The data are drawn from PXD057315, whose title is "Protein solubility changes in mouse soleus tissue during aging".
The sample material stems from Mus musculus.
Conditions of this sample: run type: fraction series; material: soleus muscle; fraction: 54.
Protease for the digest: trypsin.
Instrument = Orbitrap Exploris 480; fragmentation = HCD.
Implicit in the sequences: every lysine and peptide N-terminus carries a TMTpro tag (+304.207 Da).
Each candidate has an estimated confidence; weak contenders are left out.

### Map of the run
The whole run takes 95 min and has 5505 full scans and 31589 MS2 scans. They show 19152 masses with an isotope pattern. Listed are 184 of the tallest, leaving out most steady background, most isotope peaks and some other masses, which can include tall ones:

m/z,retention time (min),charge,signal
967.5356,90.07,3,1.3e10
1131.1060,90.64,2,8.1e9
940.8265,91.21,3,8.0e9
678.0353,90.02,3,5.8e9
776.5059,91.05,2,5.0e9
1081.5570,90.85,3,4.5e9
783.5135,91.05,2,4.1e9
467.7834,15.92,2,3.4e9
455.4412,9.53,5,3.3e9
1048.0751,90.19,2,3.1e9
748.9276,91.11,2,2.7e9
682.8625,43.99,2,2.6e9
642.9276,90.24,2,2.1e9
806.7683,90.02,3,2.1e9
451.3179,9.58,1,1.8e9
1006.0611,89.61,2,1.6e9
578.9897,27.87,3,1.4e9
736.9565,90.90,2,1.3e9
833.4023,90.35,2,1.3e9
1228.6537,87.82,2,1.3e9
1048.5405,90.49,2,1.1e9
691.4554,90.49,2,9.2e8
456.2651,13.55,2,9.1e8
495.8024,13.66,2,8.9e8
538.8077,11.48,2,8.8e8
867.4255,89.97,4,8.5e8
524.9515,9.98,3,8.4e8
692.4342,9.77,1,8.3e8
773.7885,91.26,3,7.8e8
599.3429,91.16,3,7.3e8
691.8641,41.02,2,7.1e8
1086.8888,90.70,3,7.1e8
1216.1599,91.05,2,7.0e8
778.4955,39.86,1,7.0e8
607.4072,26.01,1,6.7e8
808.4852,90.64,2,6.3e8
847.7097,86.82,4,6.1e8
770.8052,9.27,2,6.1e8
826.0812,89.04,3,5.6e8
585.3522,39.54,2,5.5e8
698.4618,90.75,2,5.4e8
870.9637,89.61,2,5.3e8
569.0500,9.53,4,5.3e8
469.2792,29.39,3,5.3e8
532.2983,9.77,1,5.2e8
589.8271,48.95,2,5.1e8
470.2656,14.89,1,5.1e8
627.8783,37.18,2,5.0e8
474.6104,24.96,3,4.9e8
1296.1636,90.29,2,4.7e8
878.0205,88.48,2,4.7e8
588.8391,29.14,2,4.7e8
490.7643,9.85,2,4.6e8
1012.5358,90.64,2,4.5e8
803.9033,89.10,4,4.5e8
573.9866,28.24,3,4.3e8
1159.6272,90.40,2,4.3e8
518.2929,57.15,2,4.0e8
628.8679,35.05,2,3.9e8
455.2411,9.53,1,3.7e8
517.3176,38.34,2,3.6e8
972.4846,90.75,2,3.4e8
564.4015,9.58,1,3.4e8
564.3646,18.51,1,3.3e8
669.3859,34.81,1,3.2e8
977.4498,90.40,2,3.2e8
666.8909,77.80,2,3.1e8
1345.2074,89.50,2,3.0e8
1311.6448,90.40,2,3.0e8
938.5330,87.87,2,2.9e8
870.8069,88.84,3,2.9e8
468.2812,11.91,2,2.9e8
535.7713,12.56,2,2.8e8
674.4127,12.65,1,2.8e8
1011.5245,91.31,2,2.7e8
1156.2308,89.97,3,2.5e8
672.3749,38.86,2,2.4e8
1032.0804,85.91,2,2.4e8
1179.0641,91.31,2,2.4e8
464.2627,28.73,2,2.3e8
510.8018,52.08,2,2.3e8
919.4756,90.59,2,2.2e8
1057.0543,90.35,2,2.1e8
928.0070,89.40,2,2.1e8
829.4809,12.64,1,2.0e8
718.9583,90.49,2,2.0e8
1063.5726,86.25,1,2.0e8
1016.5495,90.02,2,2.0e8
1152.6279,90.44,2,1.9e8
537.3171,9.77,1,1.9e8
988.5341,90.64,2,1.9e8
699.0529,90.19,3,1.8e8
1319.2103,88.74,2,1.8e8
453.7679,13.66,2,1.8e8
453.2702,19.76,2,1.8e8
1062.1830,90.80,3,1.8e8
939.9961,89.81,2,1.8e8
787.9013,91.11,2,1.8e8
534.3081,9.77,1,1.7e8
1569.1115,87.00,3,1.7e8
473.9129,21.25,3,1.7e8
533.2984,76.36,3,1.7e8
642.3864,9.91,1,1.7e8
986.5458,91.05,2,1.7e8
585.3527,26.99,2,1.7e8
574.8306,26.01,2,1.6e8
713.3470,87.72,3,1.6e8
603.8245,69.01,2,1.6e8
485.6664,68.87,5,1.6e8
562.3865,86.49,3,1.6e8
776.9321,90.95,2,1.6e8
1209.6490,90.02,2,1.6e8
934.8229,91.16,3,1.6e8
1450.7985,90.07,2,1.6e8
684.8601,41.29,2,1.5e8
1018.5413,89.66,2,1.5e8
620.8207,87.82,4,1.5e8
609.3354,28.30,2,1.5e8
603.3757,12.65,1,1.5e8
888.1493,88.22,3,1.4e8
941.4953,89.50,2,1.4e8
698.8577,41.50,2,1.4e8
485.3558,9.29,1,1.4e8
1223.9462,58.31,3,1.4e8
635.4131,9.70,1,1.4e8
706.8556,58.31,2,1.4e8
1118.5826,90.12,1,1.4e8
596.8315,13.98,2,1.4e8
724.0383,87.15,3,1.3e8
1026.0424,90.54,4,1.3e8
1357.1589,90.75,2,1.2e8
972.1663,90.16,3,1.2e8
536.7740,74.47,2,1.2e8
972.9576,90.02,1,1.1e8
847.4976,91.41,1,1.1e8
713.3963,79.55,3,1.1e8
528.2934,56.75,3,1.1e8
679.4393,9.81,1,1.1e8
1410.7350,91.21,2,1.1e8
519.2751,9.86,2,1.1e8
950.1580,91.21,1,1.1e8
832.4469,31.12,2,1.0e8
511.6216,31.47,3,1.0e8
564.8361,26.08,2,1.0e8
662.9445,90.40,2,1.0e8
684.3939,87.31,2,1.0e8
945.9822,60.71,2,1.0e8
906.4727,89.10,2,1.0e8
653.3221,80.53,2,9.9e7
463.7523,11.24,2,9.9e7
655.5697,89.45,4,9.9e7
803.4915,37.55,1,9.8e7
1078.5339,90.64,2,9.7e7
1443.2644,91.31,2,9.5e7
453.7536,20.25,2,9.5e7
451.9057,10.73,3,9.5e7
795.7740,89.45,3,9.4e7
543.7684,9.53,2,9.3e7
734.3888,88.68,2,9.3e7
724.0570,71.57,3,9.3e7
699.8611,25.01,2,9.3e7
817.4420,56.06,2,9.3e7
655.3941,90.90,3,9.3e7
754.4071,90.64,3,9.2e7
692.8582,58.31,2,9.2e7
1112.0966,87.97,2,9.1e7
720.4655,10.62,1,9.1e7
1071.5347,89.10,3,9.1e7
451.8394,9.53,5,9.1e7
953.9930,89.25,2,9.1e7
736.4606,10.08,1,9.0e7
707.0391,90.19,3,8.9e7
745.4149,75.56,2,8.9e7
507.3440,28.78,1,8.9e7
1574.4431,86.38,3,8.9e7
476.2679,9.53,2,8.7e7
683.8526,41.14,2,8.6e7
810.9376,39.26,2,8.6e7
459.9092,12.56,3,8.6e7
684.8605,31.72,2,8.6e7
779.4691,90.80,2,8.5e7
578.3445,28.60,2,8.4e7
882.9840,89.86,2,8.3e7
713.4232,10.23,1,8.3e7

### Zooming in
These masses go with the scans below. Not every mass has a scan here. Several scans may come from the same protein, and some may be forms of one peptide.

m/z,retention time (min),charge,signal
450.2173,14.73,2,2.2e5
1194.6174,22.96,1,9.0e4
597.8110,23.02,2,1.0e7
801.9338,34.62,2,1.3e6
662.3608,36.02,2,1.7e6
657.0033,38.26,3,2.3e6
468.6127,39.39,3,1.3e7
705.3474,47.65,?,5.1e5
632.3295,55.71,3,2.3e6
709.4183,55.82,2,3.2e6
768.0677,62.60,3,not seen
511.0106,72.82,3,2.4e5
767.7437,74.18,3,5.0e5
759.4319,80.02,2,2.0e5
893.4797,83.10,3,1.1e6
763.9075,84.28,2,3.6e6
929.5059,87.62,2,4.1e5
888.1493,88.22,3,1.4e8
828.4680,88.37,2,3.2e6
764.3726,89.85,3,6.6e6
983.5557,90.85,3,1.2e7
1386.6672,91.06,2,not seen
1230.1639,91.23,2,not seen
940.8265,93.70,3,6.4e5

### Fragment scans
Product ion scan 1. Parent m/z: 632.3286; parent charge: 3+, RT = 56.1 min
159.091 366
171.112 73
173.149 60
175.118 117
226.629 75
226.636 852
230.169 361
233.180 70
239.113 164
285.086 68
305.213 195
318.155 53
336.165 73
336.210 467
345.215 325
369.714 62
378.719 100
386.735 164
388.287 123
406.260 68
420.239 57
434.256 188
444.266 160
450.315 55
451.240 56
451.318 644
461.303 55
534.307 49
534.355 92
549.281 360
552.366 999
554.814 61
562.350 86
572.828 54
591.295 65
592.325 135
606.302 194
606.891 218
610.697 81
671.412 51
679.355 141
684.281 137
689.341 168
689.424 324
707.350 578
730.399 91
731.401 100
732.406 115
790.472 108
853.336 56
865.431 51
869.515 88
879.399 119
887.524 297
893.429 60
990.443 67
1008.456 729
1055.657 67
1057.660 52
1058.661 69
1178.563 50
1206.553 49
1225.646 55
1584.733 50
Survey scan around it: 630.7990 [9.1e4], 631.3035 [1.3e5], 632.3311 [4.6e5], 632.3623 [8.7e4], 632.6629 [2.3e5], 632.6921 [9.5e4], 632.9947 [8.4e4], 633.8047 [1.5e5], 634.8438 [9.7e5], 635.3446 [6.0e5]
Annotated peaks: 451.318 (y1), 552.366 (y2), 689.424 (y3), 345.215 (y3(2+)), 790.472 (y4), 887.524 (y5), 444.266 (y5(2+)), 434.256 (b1), 549.281 (b2), 606.302 (b3), 707.350 (b4), 893.429 (b5), 1008.456 (b6), 1206.553 (b8), 534.355 (y2-18), 671.412 (y3-18), 336.210 (y3-18(2+)), 386.735 (y4-18(2+)), 869.515 (y5-18), 689.341 (b4-18), 990.443 (b6-18), 406.260 (a1), 679.355 (a4), 865.431 (a5), 1178.563 (a8), 239.113 (int. TH), 318.155 (int. PTH-18), 336.165 (int. PTH), 159.091 (Imm-W), 305.213 (tag ion)
Peptide: EDGTWDPTHTK
ID confidence: secure

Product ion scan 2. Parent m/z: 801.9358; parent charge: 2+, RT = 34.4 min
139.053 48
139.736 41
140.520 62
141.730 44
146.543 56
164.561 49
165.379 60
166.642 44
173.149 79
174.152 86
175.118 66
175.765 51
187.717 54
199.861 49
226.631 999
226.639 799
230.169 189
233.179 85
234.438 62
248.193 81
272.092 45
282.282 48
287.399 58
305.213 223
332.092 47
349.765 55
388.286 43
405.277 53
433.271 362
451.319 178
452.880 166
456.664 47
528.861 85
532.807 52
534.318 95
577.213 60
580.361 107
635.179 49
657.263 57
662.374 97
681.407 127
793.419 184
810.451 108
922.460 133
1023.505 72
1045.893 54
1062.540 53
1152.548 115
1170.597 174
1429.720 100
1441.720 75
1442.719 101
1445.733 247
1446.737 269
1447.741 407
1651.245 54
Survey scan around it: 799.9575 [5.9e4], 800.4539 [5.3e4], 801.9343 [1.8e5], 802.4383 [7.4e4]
Annotated peaks: 451.319 (y1), 580.361 (y2), 681.407 (y3), 810.451 (y4), 1170.597 (y7), 433.271 (b1), 534.318 (b2), 662.374 (b3), 793.419 (b4), 922.460 (b5), 1023.505 (b6), 1152.548 (b7), 405.277 (a1), 305.213 (tag ion)
Peptide: QTQMETEK
ID confidence: secure

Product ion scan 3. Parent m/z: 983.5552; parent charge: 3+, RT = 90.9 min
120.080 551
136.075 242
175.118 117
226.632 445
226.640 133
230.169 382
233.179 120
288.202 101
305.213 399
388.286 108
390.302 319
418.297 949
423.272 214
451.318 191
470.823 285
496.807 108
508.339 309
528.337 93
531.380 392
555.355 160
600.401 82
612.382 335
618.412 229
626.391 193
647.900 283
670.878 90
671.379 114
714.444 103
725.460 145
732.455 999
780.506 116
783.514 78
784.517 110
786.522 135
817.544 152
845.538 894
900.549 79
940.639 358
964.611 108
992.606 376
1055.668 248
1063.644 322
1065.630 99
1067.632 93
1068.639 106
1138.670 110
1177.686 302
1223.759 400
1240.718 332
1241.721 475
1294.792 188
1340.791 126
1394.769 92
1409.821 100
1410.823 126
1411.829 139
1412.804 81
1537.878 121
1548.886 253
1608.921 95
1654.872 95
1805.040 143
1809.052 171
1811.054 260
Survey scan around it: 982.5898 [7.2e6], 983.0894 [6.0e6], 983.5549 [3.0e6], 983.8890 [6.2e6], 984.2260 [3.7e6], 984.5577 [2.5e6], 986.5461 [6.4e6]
Annotated peaks: 451.318 (y1), 508.339 (y2), 940.639 (y3), 470.823 (y3(2+)), 1055.668 (y4), 528.337 (y4(2+)), 1223.759 (y6), 612.382 (y6(2+)), 1294.792 (y7), 647.900 (y7(2+)), 1409.821 (y8), 1537.878 (y10), 1608.921 (y11), 418.297 (b1), 531.380 (b2), 618.412 (b3), 732.455 (b4), 845.538 (b5), 992.606 (b6), 1063.644 (b7), 1177.686 (b8), 1654.872 (b13), 600.401 (b3-18), 714.444 (b4-18), 1394.769 (b10-17), 390.302 (a1), 817.544 (a5), 964.611 (a6), 120.080 (Imm-F), 136.075 (Imm-Y), 305.213 (tag ion), 1410.823 (y8 iso1), 1411.829 (y8 iso2)
Peptide: LLSNLFANYAGADAPADKGK
ID confidence: secure

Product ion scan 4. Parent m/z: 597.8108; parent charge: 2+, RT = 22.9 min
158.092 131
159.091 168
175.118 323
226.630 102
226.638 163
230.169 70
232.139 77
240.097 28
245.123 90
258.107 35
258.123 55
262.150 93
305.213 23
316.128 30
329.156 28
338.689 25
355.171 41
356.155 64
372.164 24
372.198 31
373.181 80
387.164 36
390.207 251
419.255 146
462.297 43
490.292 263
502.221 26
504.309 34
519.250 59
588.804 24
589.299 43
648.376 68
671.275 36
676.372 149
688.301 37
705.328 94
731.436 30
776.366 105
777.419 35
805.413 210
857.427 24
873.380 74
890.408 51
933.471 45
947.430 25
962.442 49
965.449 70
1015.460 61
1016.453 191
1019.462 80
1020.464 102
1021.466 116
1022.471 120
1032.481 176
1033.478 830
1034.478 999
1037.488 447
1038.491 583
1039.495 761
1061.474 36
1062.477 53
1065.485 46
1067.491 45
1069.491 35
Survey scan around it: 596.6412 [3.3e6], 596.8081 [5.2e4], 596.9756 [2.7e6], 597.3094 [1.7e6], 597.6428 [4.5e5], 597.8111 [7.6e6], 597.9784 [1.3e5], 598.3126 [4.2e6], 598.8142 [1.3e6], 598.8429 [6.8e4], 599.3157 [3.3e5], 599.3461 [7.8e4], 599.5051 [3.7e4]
Annotated peaks: 175.118 (y1), 262.150 (y2), 390.207 (y3), 519.250 (y4), 705.328 (y5), 776.366 (y6), 419.255 (b1), 490.292 (b2), 676.372 (b3), 805.413 (b4), 933.471 (b5), 158.092 (y1-17), 245.123 (y2-17), 372.198 (y3-18), 373.181 (y3-17), 502.221 (y4-17), 688.301 (y5-17), 462.297 (a2), 648.376 (a3), 777.419 (a4), 588.804 (precursor-18(2+)), 589.299 (precursor-17(2+)), 387.164 (int. AWE), 159.091 (Imm-W), 305.213 (tag ion)
Peptide: NAWEQSR
ID confidence: secure

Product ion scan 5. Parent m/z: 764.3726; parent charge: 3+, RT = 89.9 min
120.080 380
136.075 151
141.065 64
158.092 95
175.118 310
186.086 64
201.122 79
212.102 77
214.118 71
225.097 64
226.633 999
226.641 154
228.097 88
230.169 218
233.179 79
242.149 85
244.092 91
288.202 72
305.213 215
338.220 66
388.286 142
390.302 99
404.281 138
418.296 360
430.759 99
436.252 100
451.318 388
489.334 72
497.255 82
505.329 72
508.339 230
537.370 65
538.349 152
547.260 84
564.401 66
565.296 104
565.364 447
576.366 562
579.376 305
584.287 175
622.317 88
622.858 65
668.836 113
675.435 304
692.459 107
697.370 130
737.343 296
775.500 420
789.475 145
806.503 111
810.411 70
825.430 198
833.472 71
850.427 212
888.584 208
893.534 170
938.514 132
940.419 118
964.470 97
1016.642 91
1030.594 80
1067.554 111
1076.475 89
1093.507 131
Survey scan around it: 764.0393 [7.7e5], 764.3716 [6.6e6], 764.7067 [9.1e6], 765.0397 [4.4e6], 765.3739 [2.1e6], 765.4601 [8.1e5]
Annotated peaks: 175.118 (y1), 497.255 (y4), 584.287 (y5), 697.370 (y6), 825.430 (y7), 938.514 (y8), 1067.554 (y9), 436.252 (b1), 565.296 (b2), 622.317 (b3), 737.343 (b4), 850.427 (b5), 964.470 (b6), 1093.507 (b7), 158.092 (y1-17), 1076.475 (b7-17), 305.213 (tag ion)
Peptide: MEGDLNEMEIQLSHANR
ID confidence: secure

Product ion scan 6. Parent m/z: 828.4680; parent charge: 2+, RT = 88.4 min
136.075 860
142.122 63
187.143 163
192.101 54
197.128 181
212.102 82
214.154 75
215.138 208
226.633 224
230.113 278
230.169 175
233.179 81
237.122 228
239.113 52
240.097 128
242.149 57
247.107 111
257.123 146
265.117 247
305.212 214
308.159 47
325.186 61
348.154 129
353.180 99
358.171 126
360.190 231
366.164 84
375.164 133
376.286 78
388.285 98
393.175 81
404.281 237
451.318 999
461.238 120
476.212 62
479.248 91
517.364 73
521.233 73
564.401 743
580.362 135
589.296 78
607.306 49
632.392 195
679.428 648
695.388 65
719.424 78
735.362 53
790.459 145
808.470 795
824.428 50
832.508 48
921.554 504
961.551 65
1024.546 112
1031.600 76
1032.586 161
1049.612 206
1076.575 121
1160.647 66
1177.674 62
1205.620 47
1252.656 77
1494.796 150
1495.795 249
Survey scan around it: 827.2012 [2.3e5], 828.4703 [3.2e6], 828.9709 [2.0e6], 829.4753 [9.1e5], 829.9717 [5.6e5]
Annotated peaks: 451.318 (y1), 580.362 (y2), 695.388 (y3), 824.428 (y4), 1024.546 (y6), 1252.656 (y8), 404.281 (b1), 517.364 (b2), 632.392 (b3), 719.424 (b4), 832.508 (b5), 961.551 (b6), 1076.575 (b7), 1205.620 (b8), 376.286 (a1), 305.212 (tag ion)
Peptide: VIDSLEDEK
ID confidence: secure

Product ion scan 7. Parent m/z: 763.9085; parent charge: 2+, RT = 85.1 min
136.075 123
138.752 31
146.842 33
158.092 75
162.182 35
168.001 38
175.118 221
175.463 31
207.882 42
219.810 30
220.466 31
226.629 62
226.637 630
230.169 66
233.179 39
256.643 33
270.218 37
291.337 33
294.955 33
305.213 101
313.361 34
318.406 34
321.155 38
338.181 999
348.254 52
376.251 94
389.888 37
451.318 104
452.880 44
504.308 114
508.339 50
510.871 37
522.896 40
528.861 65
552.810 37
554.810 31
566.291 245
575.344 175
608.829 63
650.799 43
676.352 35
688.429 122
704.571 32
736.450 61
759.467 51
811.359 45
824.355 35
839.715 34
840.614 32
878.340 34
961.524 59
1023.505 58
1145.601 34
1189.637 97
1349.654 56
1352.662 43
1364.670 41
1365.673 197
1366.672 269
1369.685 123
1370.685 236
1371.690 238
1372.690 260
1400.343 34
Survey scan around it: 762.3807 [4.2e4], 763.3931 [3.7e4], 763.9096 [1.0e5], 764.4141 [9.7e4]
Annotated peaks: 175.118 (y1), 338.181 (y2), 566.291 (y4), 1023.505 (y9), 376.251 (b1), 504.308 (b2), 575.344 (b3), 688.429 (b4), 759.467 (b5), 961.524 (b7), 1189.637 (b9), 158.092 (y1-17), 321.155 (y2-17), 348.254 (a1), 136.075 (Imm-Y), 305.213 (tag ion)
Peptide: AQALASDLDYR
ID confidence: secure

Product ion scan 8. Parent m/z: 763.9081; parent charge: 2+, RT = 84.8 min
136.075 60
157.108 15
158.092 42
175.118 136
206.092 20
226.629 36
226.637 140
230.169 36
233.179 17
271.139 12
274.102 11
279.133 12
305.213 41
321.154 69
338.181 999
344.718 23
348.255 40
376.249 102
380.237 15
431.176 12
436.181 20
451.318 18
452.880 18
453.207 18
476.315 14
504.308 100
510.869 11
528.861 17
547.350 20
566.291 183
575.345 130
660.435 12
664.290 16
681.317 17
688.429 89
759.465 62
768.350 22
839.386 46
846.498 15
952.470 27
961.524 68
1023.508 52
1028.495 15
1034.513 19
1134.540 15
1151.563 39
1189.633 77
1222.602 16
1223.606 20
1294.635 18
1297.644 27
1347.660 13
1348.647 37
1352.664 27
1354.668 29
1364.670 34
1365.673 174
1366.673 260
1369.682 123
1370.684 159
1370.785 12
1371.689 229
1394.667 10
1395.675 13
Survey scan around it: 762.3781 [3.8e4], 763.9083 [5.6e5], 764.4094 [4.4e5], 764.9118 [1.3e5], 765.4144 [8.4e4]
Same precursor as scan 7 and at about the same time. Shared peaks include that scan's b4, b5, b7, b9, y1, y2, y4 and y9.
Annotated peaks: 175.118 (y1), 338.181 (y2), 453.207 (y3), 566.291 (y4), 681.317 (y5), 768.350 (y6), 839.386 (y7), 952.470 (y8), 1023.508 (y9), 1151.563 (y10), 376.249 (b1), 504.308 (b2), 575.345 (b3), 688.429 (b4), 759.465 (b5), 846.498 (b6), 961.524 (b7), 1189.633 (b9), 157.108 (y1-18), 158.092 (y1-17), 321.154 (y2-17), 436.181 (y3-17), 664.290 (y5-17), 1134.540 (y10-17), 348.255 (a1), 476.315 (a2), 547.350 (a3), 660.435 (a4), 274.102 (int. ASD), 431.176 (int. SDLD), 136.075 (Imm-Y), 305.213 (tag ion)
Peptide: AQALASDLDYR
ID confidence: secure

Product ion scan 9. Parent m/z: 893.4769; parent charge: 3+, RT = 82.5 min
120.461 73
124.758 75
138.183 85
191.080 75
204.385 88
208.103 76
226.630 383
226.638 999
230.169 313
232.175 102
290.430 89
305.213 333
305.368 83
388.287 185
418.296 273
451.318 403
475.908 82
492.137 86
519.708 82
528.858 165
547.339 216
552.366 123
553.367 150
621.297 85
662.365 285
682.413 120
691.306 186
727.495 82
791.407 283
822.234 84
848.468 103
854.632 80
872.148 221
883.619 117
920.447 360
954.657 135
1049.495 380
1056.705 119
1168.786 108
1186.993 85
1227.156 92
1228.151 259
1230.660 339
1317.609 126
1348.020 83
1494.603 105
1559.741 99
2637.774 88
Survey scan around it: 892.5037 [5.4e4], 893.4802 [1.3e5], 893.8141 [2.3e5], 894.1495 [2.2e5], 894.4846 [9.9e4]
Annotated peaks: 451.318 (y1), 883.619 (y2), 954.657 (y3), 1168.786 (y5), 418.296 (b1), 547.339 (b2), 662.365 (b3), 791.407 (b4), 920.447 (b5), 1049.495 (b6), 1317.609 (b9-64), 1559.741 (b11-64), 872.148 (precursor-64(3+)), 305.213 (tag ion)
Peptide: LEDEEEM(+15.99)NAELTAKK
ID confidence: secure

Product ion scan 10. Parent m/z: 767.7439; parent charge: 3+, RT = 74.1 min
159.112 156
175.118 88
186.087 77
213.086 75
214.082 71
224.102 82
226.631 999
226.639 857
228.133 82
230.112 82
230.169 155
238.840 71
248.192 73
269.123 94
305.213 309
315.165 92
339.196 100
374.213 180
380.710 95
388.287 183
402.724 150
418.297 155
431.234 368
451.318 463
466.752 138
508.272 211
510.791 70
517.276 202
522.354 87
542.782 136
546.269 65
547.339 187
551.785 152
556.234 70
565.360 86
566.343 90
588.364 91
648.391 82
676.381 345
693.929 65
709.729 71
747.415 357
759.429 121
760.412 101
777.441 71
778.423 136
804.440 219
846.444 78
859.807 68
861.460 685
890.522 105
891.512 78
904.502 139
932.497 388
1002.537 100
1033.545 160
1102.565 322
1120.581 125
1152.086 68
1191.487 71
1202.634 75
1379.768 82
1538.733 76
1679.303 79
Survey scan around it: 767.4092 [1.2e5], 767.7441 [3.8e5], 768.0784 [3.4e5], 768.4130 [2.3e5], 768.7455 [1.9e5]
Annotated peaks: 451.318 (y1), 565.360 (y2), 418.297 (b1), 547.339 (b2), 676.381 (b3), 747.415 (b4), 804.440 (b5), 861.460 (b6), 932.497 (b7), 1033.545 (b8), 1120.581 (b9), 777.441 (y4-64), 890.522 (y5-64), 1102.565 (b9-18), 648.391 (a3), 904.502 (a7), 186.087 (int. AGG), 230.112 (int. GAT), 315.165 (int. SVQ), 305.213 (tag ion)
Peptide: LEEAGGATSVQIEM(+15.99)NK
ID confidence: secure

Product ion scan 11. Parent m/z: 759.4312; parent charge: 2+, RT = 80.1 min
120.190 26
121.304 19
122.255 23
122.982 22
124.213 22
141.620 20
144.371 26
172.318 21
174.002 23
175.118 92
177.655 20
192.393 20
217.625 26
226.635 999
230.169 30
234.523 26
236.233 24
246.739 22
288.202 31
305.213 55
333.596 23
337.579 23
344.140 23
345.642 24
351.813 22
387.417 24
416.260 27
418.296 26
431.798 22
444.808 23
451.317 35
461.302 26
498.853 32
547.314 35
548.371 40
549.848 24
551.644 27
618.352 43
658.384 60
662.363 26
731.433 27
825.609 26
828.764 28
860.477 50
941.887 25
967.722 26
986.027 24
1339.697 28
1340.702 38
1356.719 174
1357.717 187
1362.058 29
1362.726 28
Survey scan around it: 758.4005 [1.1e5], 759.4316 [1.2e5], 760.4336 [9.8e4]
Annotated peaks: 175.118 (y1), 288.202 (y2), 416.260 (y3), 658.384 (y5), 547.314 (b2), 618.352 (b3), 731.433 (b4), 860.477 (b5), 305.213 (tag ion)
Peptide: NQALELEQLR
ID confidence: probable

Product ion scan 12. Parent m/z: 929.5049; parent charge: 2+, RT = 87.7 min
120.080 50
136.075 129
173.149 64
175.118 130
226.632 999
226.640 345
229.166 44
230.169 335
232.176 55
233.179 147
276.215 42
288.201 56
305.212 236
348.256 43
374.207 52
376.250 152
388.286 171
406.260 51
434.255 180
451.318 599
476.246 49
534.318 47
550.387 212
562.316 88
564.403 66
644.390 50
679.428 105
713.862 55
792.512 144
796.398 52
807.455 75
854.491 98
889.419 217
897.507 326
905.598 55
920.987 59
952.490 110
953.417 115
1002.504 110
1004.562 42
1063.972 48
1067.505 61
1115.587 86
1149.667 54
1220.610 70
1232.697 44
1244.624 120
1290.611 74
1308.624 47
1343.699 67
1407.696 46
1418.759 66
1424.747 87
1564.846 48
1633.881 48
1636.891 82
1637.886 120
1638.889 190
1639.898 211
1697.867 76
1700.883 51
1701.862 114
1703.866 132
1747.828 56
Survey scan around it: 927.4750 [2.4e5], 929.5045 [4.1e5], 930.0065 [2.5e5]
Annotated peaks: 451.318 (y1), 550.387 (y2), 679.428 (y3), 792.512 (y4), 905.598 (y5), 1149.667 (y7), 376.250 (b1), 562.316 (b3), 953.417 (b6), 1308.624 (b9), 1407.696 (b10), 1232.697 (y8-64), 1418.759 (y10-64), 889.419 (b6-64), 1002.504 (b7-64), 1115.587 (b8-64), 1244.624 (b9-64), 1290.611 (b9-18), 1343.699 (b10-64), 348.256 (a1), 534.318 (a3), 897.507 (precursor-64(2+)), 920.987 (precursor-17(2+)), 305.212 (tag ion)
Peptide: AGEM(+15.99)EDILEVK
ID confidence: secure

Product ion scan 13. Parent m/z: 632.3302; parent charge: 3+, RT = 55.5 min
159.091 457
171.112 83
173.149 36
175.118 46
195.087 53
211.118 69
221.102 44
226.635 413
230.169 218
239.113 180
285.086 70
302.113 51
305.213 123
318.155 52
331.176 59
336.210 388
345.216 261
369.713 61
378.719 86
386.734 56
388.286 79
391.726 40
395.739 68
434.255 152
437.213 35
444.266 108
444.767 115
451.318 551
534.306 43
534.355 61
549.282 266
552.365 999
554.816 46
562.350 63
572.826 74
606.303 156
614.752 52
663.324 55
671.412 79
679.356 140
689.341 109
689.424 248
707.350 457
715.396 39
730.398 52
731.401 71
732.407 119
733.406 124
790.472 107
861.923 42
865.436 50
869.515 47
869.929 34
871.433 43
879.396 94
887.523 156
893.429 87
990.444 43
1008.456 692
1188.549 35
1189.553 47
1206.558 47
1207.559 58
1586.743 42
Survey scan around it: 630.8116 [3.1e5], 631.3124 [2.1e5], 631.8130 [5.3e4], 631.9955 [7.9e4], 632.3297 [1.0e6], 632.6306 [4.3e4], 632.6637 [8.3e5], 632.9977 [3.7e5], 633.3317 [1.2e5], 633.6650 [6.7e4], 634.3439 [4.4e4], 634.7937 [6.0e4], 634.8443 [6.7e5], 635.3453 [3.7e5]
The same precursor as scan 1. Shared peaks include scan 1's b8, y1, y2, y3, y3(2+), y4, y5 and y5(2+).
Annotated peaks: 451.318 (y1), 552.365 (y2), 689.424 (y3), 345.216 (y3(2+)), 790.472 (y4), 395.739 (y4(2+)), 887.523 (y5), 444.266 (y5(2+)), 434.255 (b1), 549.282 (b2), 606.303 (b3), 707.350 (b4), 893.429 (b5), 1008.456 (b6), 1206.558 (b8), 534.355 (y2-18), 671.412 (y3-18), 336.210 (y3-18(2+)), 386.734 (y4-18(2+)), 869.515 (y5-18), 689.341 (b4-18), 990.444 (b6-18), 1188.549 (b8-18), 679.356 (a4), 865.436 (a5), 211.118 (int. TH-28), 221.102 (int. TH-18), 239.113 (int. TH), 302.113 (int. WD), 437.213 (int. PTHT), 159.091 (Imm-W), 305.213 (tag ion), 444.767 (y5(2+) iso1), 1189.553 (b8-18 iso1), 1207.559 (b8 iso1)
Peptide: EDGTWDPTHTK
ID confidence: secure

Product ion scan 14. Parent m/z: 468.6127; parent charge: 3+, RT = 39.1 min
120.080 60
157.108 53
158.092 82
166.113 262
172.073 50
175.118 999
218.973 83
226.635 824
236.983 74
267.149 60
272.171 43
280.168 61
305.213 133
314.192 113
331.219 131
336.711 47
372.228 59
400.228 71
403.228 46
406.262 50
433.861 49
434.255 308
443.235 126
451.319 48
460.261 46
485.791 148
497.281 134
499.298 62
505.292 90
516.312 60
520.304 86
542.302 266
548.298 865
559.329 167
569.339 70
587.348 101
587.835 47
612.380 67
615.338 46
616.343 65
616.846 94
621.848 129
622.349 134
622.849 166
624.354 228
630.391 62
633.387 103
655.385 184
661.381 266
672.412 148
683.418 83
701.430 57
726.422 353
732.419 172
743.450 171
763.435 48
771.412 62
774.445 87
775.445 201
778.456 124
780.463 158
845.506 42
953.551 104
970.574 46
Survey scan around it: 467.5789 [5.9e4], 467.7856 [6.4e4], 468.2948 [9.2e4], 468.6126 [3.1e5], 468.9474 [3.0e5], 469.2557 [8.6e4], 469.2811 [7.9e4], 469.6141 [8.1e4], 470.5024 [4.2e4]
Annotated peaks: 175.118 (y1), 331.219 (y2), 166.113 (y2(2+)), 460.261 (y3), 559.329 (y4), 280.168 (y4(2+)), 672.412 (y5), 336.711 (y5(2+)), 743.450 (y6), 372.228 (y6(2+)), 970.574 (y8), 485.791 (y8(2+)), 434.255 (b1), 548.298 (b2), 661.381 (b3), 732.419 (b4), 845.506 (b5), 157.108 (y1-18), 158.092 (y1-17), 314.192 (y2-17), 443.235 (y3-17), 542.302 (y4-17), 655.385 (y5-17), 726.422 (y6-17), 953.551 (y8-17), 406.262 (a1), 520.304 (a2), 633.387 (a3), 305.213 (tag ion)
Peptide: ENIAIVERR
ID confidence: secure

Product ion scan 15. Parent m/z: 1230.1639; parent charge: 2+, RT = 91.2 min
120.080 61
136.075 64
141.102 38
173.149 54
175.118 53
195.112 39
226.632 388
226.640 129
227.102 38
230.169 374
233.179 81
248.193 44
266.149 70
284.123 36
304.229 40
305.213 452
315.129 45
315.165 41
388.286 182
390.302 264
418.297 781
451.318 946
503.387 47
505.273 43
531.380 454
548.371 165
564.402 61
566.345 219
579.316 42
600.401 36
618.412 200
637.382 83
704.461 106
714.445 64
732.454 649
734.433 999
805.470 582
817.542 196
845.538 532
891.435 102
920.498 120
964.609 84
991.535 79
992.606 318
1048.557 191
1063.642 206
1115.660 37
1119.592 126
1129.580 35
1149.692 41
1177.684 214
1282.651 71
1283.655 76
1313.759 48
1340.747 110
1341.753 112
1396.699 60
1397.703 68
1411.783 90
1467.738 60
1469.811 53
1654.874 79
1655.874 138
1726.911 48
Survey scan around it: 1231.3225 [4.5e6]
Relative to scan 3, this peptide measures about 489.33 Da lighter. Shared peaks include that scan's b3, b4, b5, b6, b7, b8, b13 and y1. Shifted by that mass: scan 3's y4 to 566.345 (y2 here), y6 to 734.433 (y4 here), y7 to 805.470 (y5 here), y8 to 920.498 (y6 here), y10 to 1048.557 (y8 here).
Annotated peaks: 451.318 (y1), 566.345 (y2), 637.382 (y3), 734.433 (y4), 805.470 (y5), 920.498 (y6), 991.535 (y7), 1048.557 (y8), 1119.592 (y9), 1282.651 (y10), 1396.699 (y11), 1467.738 (y12), 418.297 (b1), 531.380 (b2), 618.412 (b3), 732.454 (b4), 845.538 (b5), 992.606 (b6), 1063.642 (b7), 1177.684 (b8), 1340.747 (b9), 1411.783 (b10), 1654.874 (b13), 600.401 (b3-18), 714.445 (b4-18), 390.302 (a1), 503.387 (a2), 704.461 (a4), 817.542 (a5), 964.609 (a6), 1149.692 (a8), 284.123 (int. DAP), 315.129 (int. AGAD), 315.165 (int. LSN), 120.080 (Imm-F), 136.075 (Imm-Y), 305.213 (tag ion), 1283.655 (y10 iso1), 1341.753 (b9 iso1), 1397.703 (y11 iso1), 1655.874 (b13 iso1)
Peptide: LLSNLFANYAGADAPADK
ID confidence: probable

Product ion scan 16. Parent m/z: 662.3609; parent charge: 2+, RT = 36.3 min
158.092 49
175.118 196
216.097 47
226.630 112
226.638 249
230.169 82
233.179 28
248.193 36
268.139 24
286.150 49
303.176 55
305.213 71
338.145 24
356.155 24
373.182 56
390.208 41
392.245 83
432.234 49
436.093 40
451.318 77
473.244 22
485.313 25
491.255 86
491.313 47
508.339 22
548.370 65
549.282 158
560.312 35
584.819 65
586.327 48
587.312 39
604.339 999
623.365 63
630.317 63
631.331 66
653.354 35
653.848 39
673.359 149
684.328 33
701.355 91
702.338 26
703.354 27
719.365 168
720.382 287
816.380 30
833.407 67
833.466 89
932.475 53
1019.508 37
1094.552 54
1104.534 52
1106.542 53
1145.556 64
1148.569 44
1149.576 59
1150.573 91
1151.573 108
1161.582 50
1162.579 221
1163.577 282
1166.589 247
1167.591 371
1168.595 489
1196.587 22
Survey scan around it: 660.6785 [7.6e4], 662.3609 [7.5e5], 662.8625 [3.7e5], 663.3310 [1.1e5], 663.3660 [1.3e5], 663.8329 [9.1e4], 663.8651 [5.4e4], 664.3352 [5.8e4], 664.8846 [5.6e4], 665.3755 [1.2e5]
Annotated peaks: 175.118 (y1), 303.176 (y2), 390.208 (y3), 491.255 (y4), 604.339 (y5), 719.365 (y6), 833.407 (y7), 932.475 (y8), 392.245 (b1), 491.313 (b2), 720.382 (b4), 833.466 (b5), 158.092 (y1-17), 286.150 (y2-17), 373.182 (y3-17), 473.244 (y4-18), 586.327 (y5-18), 587.312 (y5-17), 701.355 (y6-18), 702.338 (y6-17), 816.380 (y7-17), 703.354 (b4-17), 653.354 (precursor-18(2+)), 653.848 (precursor-17(2+)), 216.097 (int. SQ), 305.213 (tag ion)
Peptide: SVNDLTSQR
ID confidence: secure

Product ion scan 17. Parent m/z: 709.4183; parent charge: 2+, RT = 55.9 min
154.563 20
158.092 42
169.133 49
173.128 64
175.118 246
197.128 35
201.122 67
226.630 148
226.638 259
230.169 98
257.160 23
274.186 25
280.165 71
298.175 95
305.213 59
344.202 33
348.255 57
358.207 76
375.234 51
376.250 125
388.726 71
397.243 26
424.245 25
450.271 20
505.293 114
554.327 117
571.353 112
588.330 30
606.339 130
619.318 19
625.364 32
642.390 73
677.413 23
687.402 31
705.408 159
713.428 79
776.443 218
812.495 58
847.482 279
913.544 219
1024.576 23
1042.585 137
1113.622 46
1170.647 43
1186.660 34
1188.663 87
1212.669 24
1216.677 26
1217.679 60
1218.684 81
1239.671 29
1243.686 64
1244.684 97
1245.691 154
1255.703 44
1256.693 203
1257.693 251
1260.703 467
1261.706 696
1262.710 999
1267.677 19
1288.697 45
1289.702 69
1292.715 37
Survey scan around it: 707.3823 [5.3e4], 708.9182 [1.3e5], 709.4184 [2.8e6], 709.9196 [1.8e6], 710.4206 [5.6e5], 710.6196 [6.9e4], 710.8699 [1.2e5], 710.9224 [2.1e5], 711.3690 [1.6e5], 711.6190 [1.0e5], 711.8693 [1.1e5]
Annotated peaks: 175.118 (y1), 274.186 (y2), 375.234 (y3), 571.353 (y5), 642.390 (y6), 713.428 (y7), 812.495 (y8), 913.544 (y9), 1042.585 (y10), 376.250 (b1), 505.293 (b2), 606.339 (b3), 705.408 (b4), 776.443 (b5), 847.482 (b6), 158.092 (y1-17), 257.160 (y2-17), 358.207 (y3-17), 554.327 (y5-17), 625.364 (y6-17), 1024.576 (y10-18), 588.330 (b3-18), 687.402 (b4-18), 348.255 (a1), 677.413 (a4), 280.165 (int. PVT-18), 298.175 (int. PVT), 397.243 (int. PVTV), 305.213 (tag ion)
Peptide: AETVAAPVTVR
ID confidence: secure

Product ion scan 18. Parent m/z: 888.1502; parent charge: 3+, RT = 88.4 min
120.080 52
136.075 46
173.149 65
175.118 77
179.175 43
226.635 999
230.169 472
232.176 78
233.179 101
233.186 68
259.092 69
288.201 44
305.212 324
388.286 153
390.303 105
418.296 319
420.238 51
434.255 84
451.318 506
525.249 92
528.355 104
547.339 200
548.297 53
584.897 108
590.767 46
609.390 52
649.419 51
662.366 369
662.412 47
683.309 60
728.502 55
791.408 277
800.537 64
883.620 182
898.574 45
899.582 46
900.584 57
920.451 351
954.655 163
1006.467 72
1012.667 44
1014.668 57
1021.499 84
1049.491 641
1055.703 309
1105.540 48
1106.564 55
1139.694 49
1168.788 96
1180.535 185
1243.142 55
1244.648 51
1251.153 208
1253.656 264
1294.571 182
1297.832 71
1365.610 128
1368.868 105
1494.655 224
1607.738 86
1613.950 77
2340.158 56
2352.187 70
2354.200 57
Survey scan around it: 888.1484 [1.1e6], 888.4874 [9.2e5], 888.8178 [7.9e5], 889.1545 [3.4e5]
Relative to scan 9, the neutral mass is about 15.98 Da lighter. The peaks in common include that scan's b3, b4, b5, b6, y1, y2, y3 and y5.
Annotated peaks: 451.318 (y1), 883.620 (y2), 954.655 (y3), 1055.703 (y4), 528.355 (y4(2+)), 1168.788 (y5), 584.897 (y5(2+)), 1297.832 (y6), 649.419 (y6(2+)), 1368.868 (y7), 1613.950 (y9), 418.296 (b1), 547.339 (b2), 662.366 (b3), 791.408 (b4), 920.451 (b5), 1049.491 (b6), 1180.535 (b7), 1294.571 (b8), 1365.610 (b9), 1494.655 (b10), 1607.738 (b11), 1106.564 (b14(2+)), 390.303 (a1), 1021.499 (a6), 259.092 (int. EE), 305.212 (tag ion)
Peptide: LEDEEEMNAELTAKK
ID confidence: secure

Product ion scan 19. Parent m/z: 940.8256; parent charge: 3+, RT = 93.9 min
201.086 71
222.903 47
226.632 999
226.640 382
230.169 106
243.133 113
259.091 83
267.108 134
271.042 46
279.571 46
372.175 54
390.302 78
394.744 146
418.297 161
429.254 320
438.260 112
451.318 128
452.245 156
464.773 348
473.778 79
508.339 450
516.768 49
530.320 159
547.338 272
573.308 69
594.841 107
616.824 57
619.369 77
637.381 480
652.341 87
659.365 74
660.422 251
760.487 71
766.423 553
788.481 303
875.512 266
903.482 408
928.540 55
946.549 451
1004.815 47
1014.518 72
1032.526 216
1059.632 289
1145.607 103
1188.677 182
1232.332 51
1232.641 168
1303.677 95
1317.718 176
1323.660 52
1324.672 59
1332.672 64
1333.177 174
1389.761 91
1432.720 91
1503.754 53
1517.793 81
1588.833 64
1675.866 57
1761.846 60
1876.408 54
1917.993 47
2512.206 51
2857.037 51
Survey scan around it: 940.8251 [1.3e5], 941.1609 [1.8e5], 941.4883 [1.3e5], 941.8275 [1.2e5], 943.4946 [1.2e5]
Annotated peaks: 451.318 (y1), 508.339 (y2), 637.381 (y3), 766.423 (y4), 903.482 (y5), 452.245 (y5(2+)), 1032.526 (y6), 516.768 (y6(2+)), 1145.607 (y7), 573.308 (y7(2+)), 1232.641 (y8), 616.824 (y8(2+)), 1303.677 (y9), 652.341 (y9(2+)), 1432.720 (y10), 1503.754 (y11), 1761.846 (y13), 418.297 (b1), 547.338 (b2), 660.422 (b3), 788.481 (b4), 875.512 (b5), 946.549 (b6), 1059.632 (b7), 1188.677 (b8), 1317.718 (b9), 1517.793 (b11), 1588.833 (b12), 1675.866 (b13), 1917.993 (b15), 619.369 (y3-18), 1014.518 (y6-18), 928.540 (b6-18), 390.302 (a1), 760.487 (a4), 201.086 (int. EA), 243.133 (int. EL), 259.091 (int. EE), 267.108 (int. EH), 372.175 (int. LEE)
Peptide: LELQSALEEAEASLEHEEGK
ID confidence: secure

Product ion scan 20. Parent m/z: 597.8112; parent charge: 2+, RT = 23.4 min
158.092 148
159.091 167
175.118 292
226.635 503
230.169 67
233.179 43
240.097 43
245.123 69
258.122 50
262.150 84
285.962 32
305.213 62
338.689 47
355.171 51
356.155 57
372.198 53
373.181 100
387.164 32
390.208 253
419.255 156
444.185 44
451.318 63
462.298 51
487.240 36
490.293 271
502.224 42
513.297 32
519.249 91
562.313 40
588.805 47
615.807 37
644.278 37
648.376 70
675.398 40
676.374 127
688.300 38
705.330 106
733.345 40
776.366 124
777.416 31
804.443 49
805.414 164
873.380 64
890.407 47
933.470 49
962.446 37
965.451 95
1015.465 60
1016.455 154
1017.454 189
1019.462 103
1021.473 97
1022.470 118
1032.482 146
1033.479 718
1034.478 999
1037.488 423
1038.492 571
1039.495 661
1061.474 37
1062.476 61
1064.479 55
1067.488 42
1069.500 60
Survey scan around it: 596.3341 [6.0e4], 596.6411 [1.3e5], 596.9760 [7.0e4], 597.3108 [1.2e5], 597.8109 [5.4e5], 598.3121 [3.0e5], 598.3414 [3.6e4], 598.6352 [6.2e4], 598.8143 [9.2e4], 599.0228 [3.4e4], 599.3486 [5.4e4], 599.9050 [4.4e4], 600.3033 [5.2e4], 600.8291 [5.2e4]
The same precursor as scan 4. Recurring here: that scan's b4, b5, y1, y2, y3, y4, y5 and y6.
Annotated peaks: 175.118 (y1), 262.150 (y2), 390.208 (y3), 519.249 (y4), 705.330 (y5), 776.366 (y6), 419.255 (b1), 490.293 (b2), 676.374 (b3), 805.414 (b4), 933.470 (b5), 158.092 (y1-17), 245.123 (y2-17), 372.198 (y3-18), 373.181 (y3-17), 502.224 (y4-17), 688.300 (y5-17), 462.298 (a2), 648.376 (a3), 777.416 (a4), 588.805 (precursor-18(2+)), 387.164 (int. AWE), 444.185 (int. WEQ), 159.091 (Imm-W), 305.213 (tag ion)
Peptide: NAWEQSR
ID confidence: secure

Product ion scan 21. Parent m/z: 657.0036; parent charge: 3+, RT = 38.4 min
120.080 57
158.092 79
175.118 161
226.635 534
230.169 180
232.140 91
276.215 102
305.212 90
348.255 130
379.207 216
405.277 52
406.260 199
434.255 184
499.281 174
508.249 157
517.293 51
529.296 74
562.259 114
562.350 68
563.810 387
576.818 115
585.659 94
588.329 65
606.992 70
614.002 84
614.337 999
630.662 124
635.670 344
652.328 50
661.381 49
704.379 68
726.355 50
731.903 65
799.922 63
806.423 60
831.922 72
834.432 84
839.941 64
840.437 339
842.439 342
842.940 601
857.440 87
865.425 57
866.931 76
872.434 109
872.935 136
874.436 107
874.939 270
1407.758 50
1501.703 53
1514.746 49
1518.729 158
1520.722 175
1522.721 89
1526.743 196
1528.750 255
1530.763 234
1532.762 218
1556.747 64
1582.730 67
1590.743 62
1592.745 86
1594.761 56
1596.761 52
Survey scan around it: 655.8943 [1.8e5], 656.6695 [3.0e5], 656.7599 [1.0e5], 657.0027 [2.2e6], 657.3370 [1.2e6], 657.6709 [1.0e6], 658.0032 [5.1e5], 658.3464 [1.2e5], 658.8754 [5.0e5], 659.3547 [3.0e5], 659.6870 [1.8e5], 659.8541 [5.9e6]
Annotated peaks: 175.118 (y1), 232.140 (y2), 379.207 (y3), 508.249 (y4), 434.255 (b1), 652.328 (b3), 158.092 (y1-17), 1518.729 (y10-17), 517.293 (b2-64), 588.329 (b3-64), 406.260 (a1), 635.670 (precursor-64(3+)), 120.080 (Imm-F), 305.212 (tag ion)
Peptide: EM(+15.99)ATM(+15.99)KEEFGR
ID confidence: probable

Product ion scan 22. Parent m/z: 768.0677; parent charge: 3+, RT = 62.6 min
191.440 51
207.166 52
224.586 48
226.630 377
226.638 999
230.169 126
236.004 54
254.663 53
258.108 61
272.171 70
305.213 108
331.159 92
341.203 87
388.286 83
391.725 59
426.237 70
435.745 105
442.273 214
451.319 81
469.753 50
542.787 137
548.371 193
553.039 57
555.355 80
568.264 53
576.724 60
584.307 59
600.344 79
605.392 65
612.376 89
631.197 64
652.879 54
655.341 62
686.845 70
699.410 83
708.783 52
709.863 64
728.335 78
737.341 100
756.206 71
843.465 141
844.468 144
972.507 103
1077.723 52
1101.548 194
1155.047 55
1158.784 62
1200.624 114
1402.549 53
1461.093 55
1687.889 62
Annotated peaks: 272.171 (y2), 600.344 (y6), 843.465 (y9), 972.507 (y10), 1101.548 (y11), 1200.624 (y12), 442.273 (b1), 555.355 (b2), 612.376 (b3), 699.410 (b4), 341.203 (b4-18(2+)), 391.725 (b5-18(2+)), 542.787 (b8-18(2+)), 331.159 (int. GSVS), 305.213 (tag ion), 844.468 (y9 iso1)
Peptide: HLGSTSSQVEEGSVSAGLPR
ID confidence: secure

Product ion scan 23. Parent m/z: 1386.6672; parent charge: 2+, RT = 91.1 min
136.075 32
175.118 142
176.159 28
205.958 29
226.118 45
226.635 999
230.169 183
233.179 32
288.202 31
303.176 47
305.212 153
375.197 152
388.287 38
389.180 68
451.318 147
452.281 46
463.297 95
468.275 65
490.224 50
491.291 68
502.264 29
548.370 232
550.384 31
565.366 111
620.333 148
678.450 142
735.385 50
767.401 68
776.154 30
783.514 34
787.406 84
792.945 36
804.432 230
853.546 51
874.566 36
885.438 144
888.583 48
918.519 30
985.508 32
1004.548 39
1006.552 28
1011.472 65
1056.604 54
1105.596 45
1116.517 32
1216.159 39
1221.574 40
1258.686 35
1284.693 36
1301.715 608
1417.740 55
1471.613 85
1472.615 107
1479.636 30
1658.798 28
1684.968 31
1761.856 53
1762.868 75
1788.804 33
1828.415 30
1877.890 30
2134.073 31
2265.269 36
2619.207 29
Annotated peaks: 175.118 (y1), 303.176 (y2), 804.432 (y6), 1004.548 (y8), 1105.596 (y9), 1301.715 (y11), 1761.856 (y15), 491.291 (b1), 620.333 (b2), 767.401 (b3), 1011.472 (b5), 1471.613 (b9), 787.406 (y6-17), 1284.693 (y11-17), 463.297 (a1), 389.180 (int. PYQ), 502.264 (int. IPYQ), 136.075 (Imm-Y), 305.212 (tag ion), 1472.615 (b9 iso1), 1762.868 (y15 iso1)
Peptide: WEFEDSEEDPVTSIPYQLQR
ID confidence: secure

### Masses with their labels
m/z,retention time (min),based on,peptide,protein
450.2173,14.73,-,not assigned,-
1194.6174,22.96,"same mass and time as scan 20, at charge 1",NAWEQSR,Nrap
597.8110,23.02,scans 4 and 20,NAWEQSR,Nrap
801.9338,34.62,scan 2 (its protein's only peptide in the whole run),QTQMETEK,Pitrm1 (rests on one peptide)
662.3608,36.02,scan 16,SVNDLTSQR,Myh7
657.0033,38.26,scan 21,EM(+15.99)ATM(+15.99)KEEFGR,Myh7
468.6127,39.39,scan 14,ENIAIVERR,Myh7 (or a close relative)
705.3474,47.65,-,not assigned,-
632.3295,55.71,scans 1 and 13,EDGTWDPTHTK,Tacc2
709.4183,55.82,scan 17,AETVAAPVTVR,Usp47
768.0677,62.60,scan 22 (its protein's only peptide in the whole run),HLGSTSSQVEEGSVSAGLPR,Arhgef18 (rests on one peptide)
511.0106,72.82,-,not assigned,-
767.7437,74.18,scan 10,LEEAGGATSVQIEM(+15.99)NK,Myh7 (or a close relative)
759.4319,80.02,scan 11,NQALELEQLR,Synm
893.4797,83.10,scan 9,LEDEEEM(+15.99)NAELTAKK,Myh7 (or a close relative)
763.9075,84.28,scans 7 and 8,AQALASDLDYR,Nrap
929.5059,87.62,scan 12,AGEM(+15.99)EDILEVK,Tacc2
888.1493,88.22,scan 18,LEDEEEMNAELTAKK,Myh7 (or a close relative)
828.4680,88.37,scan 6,VIDSLEDEK,Synm
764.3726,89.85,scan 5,MEGDLNEMEIQLSHANR,Myh7
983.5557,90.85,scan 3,LLSNLFANYAGADAPADKGK,Myh7
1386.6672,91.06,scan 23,WEFEDSEEDPVTSIPYQLQR,Usp47
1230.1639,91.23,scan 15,LLSNLFANYAGADAPADK,Myh7
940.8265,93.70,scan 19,LELQSALEEAEASLEHEEGK,Myh7 (or a close relative)

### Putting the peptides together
- Scans 1, 12 and 13: 2 peptides of Transforming, acidic coiled-coil containing protein 2 (Tacc2, E9Q8T1). These scans cover residues 697-707 and 1541-1551 of its 2879 residues.
- Scans 3, 5, 9, 10, 14, 15, 16, 18, 19 and 21: 9 peptides of Myosin-7 (Myh7, Q91Z83). These scans cover residues 616-635, 848-858, 926-940, 1150-1165, 1269-1277, 1538-1557, 1618-1634 and 1669-1677 of its 1935 residues. 4 of the peptides could also come from a close relative.
- Scans 4, 7, 8 and 20: 2 peptides of Nebulin-related-anchoring protein (Nrap, Q80XB4). These scans cover residues 640-650 and 1514-1520 of its 1728 residues.
- Scans 6 and 11: 2 peptides of Synemin (Synm, Q70IV5). These scans cover residues 239-248 and 272-280 of its 1561 residues.
- Scans 17 and 23: 2 peptides of Ubiquitin carboxyl-terminal hydrolase 47 (Usp47, Q8BY87). These scans cover residues 219-238 and 725-735 of its 1376 residues.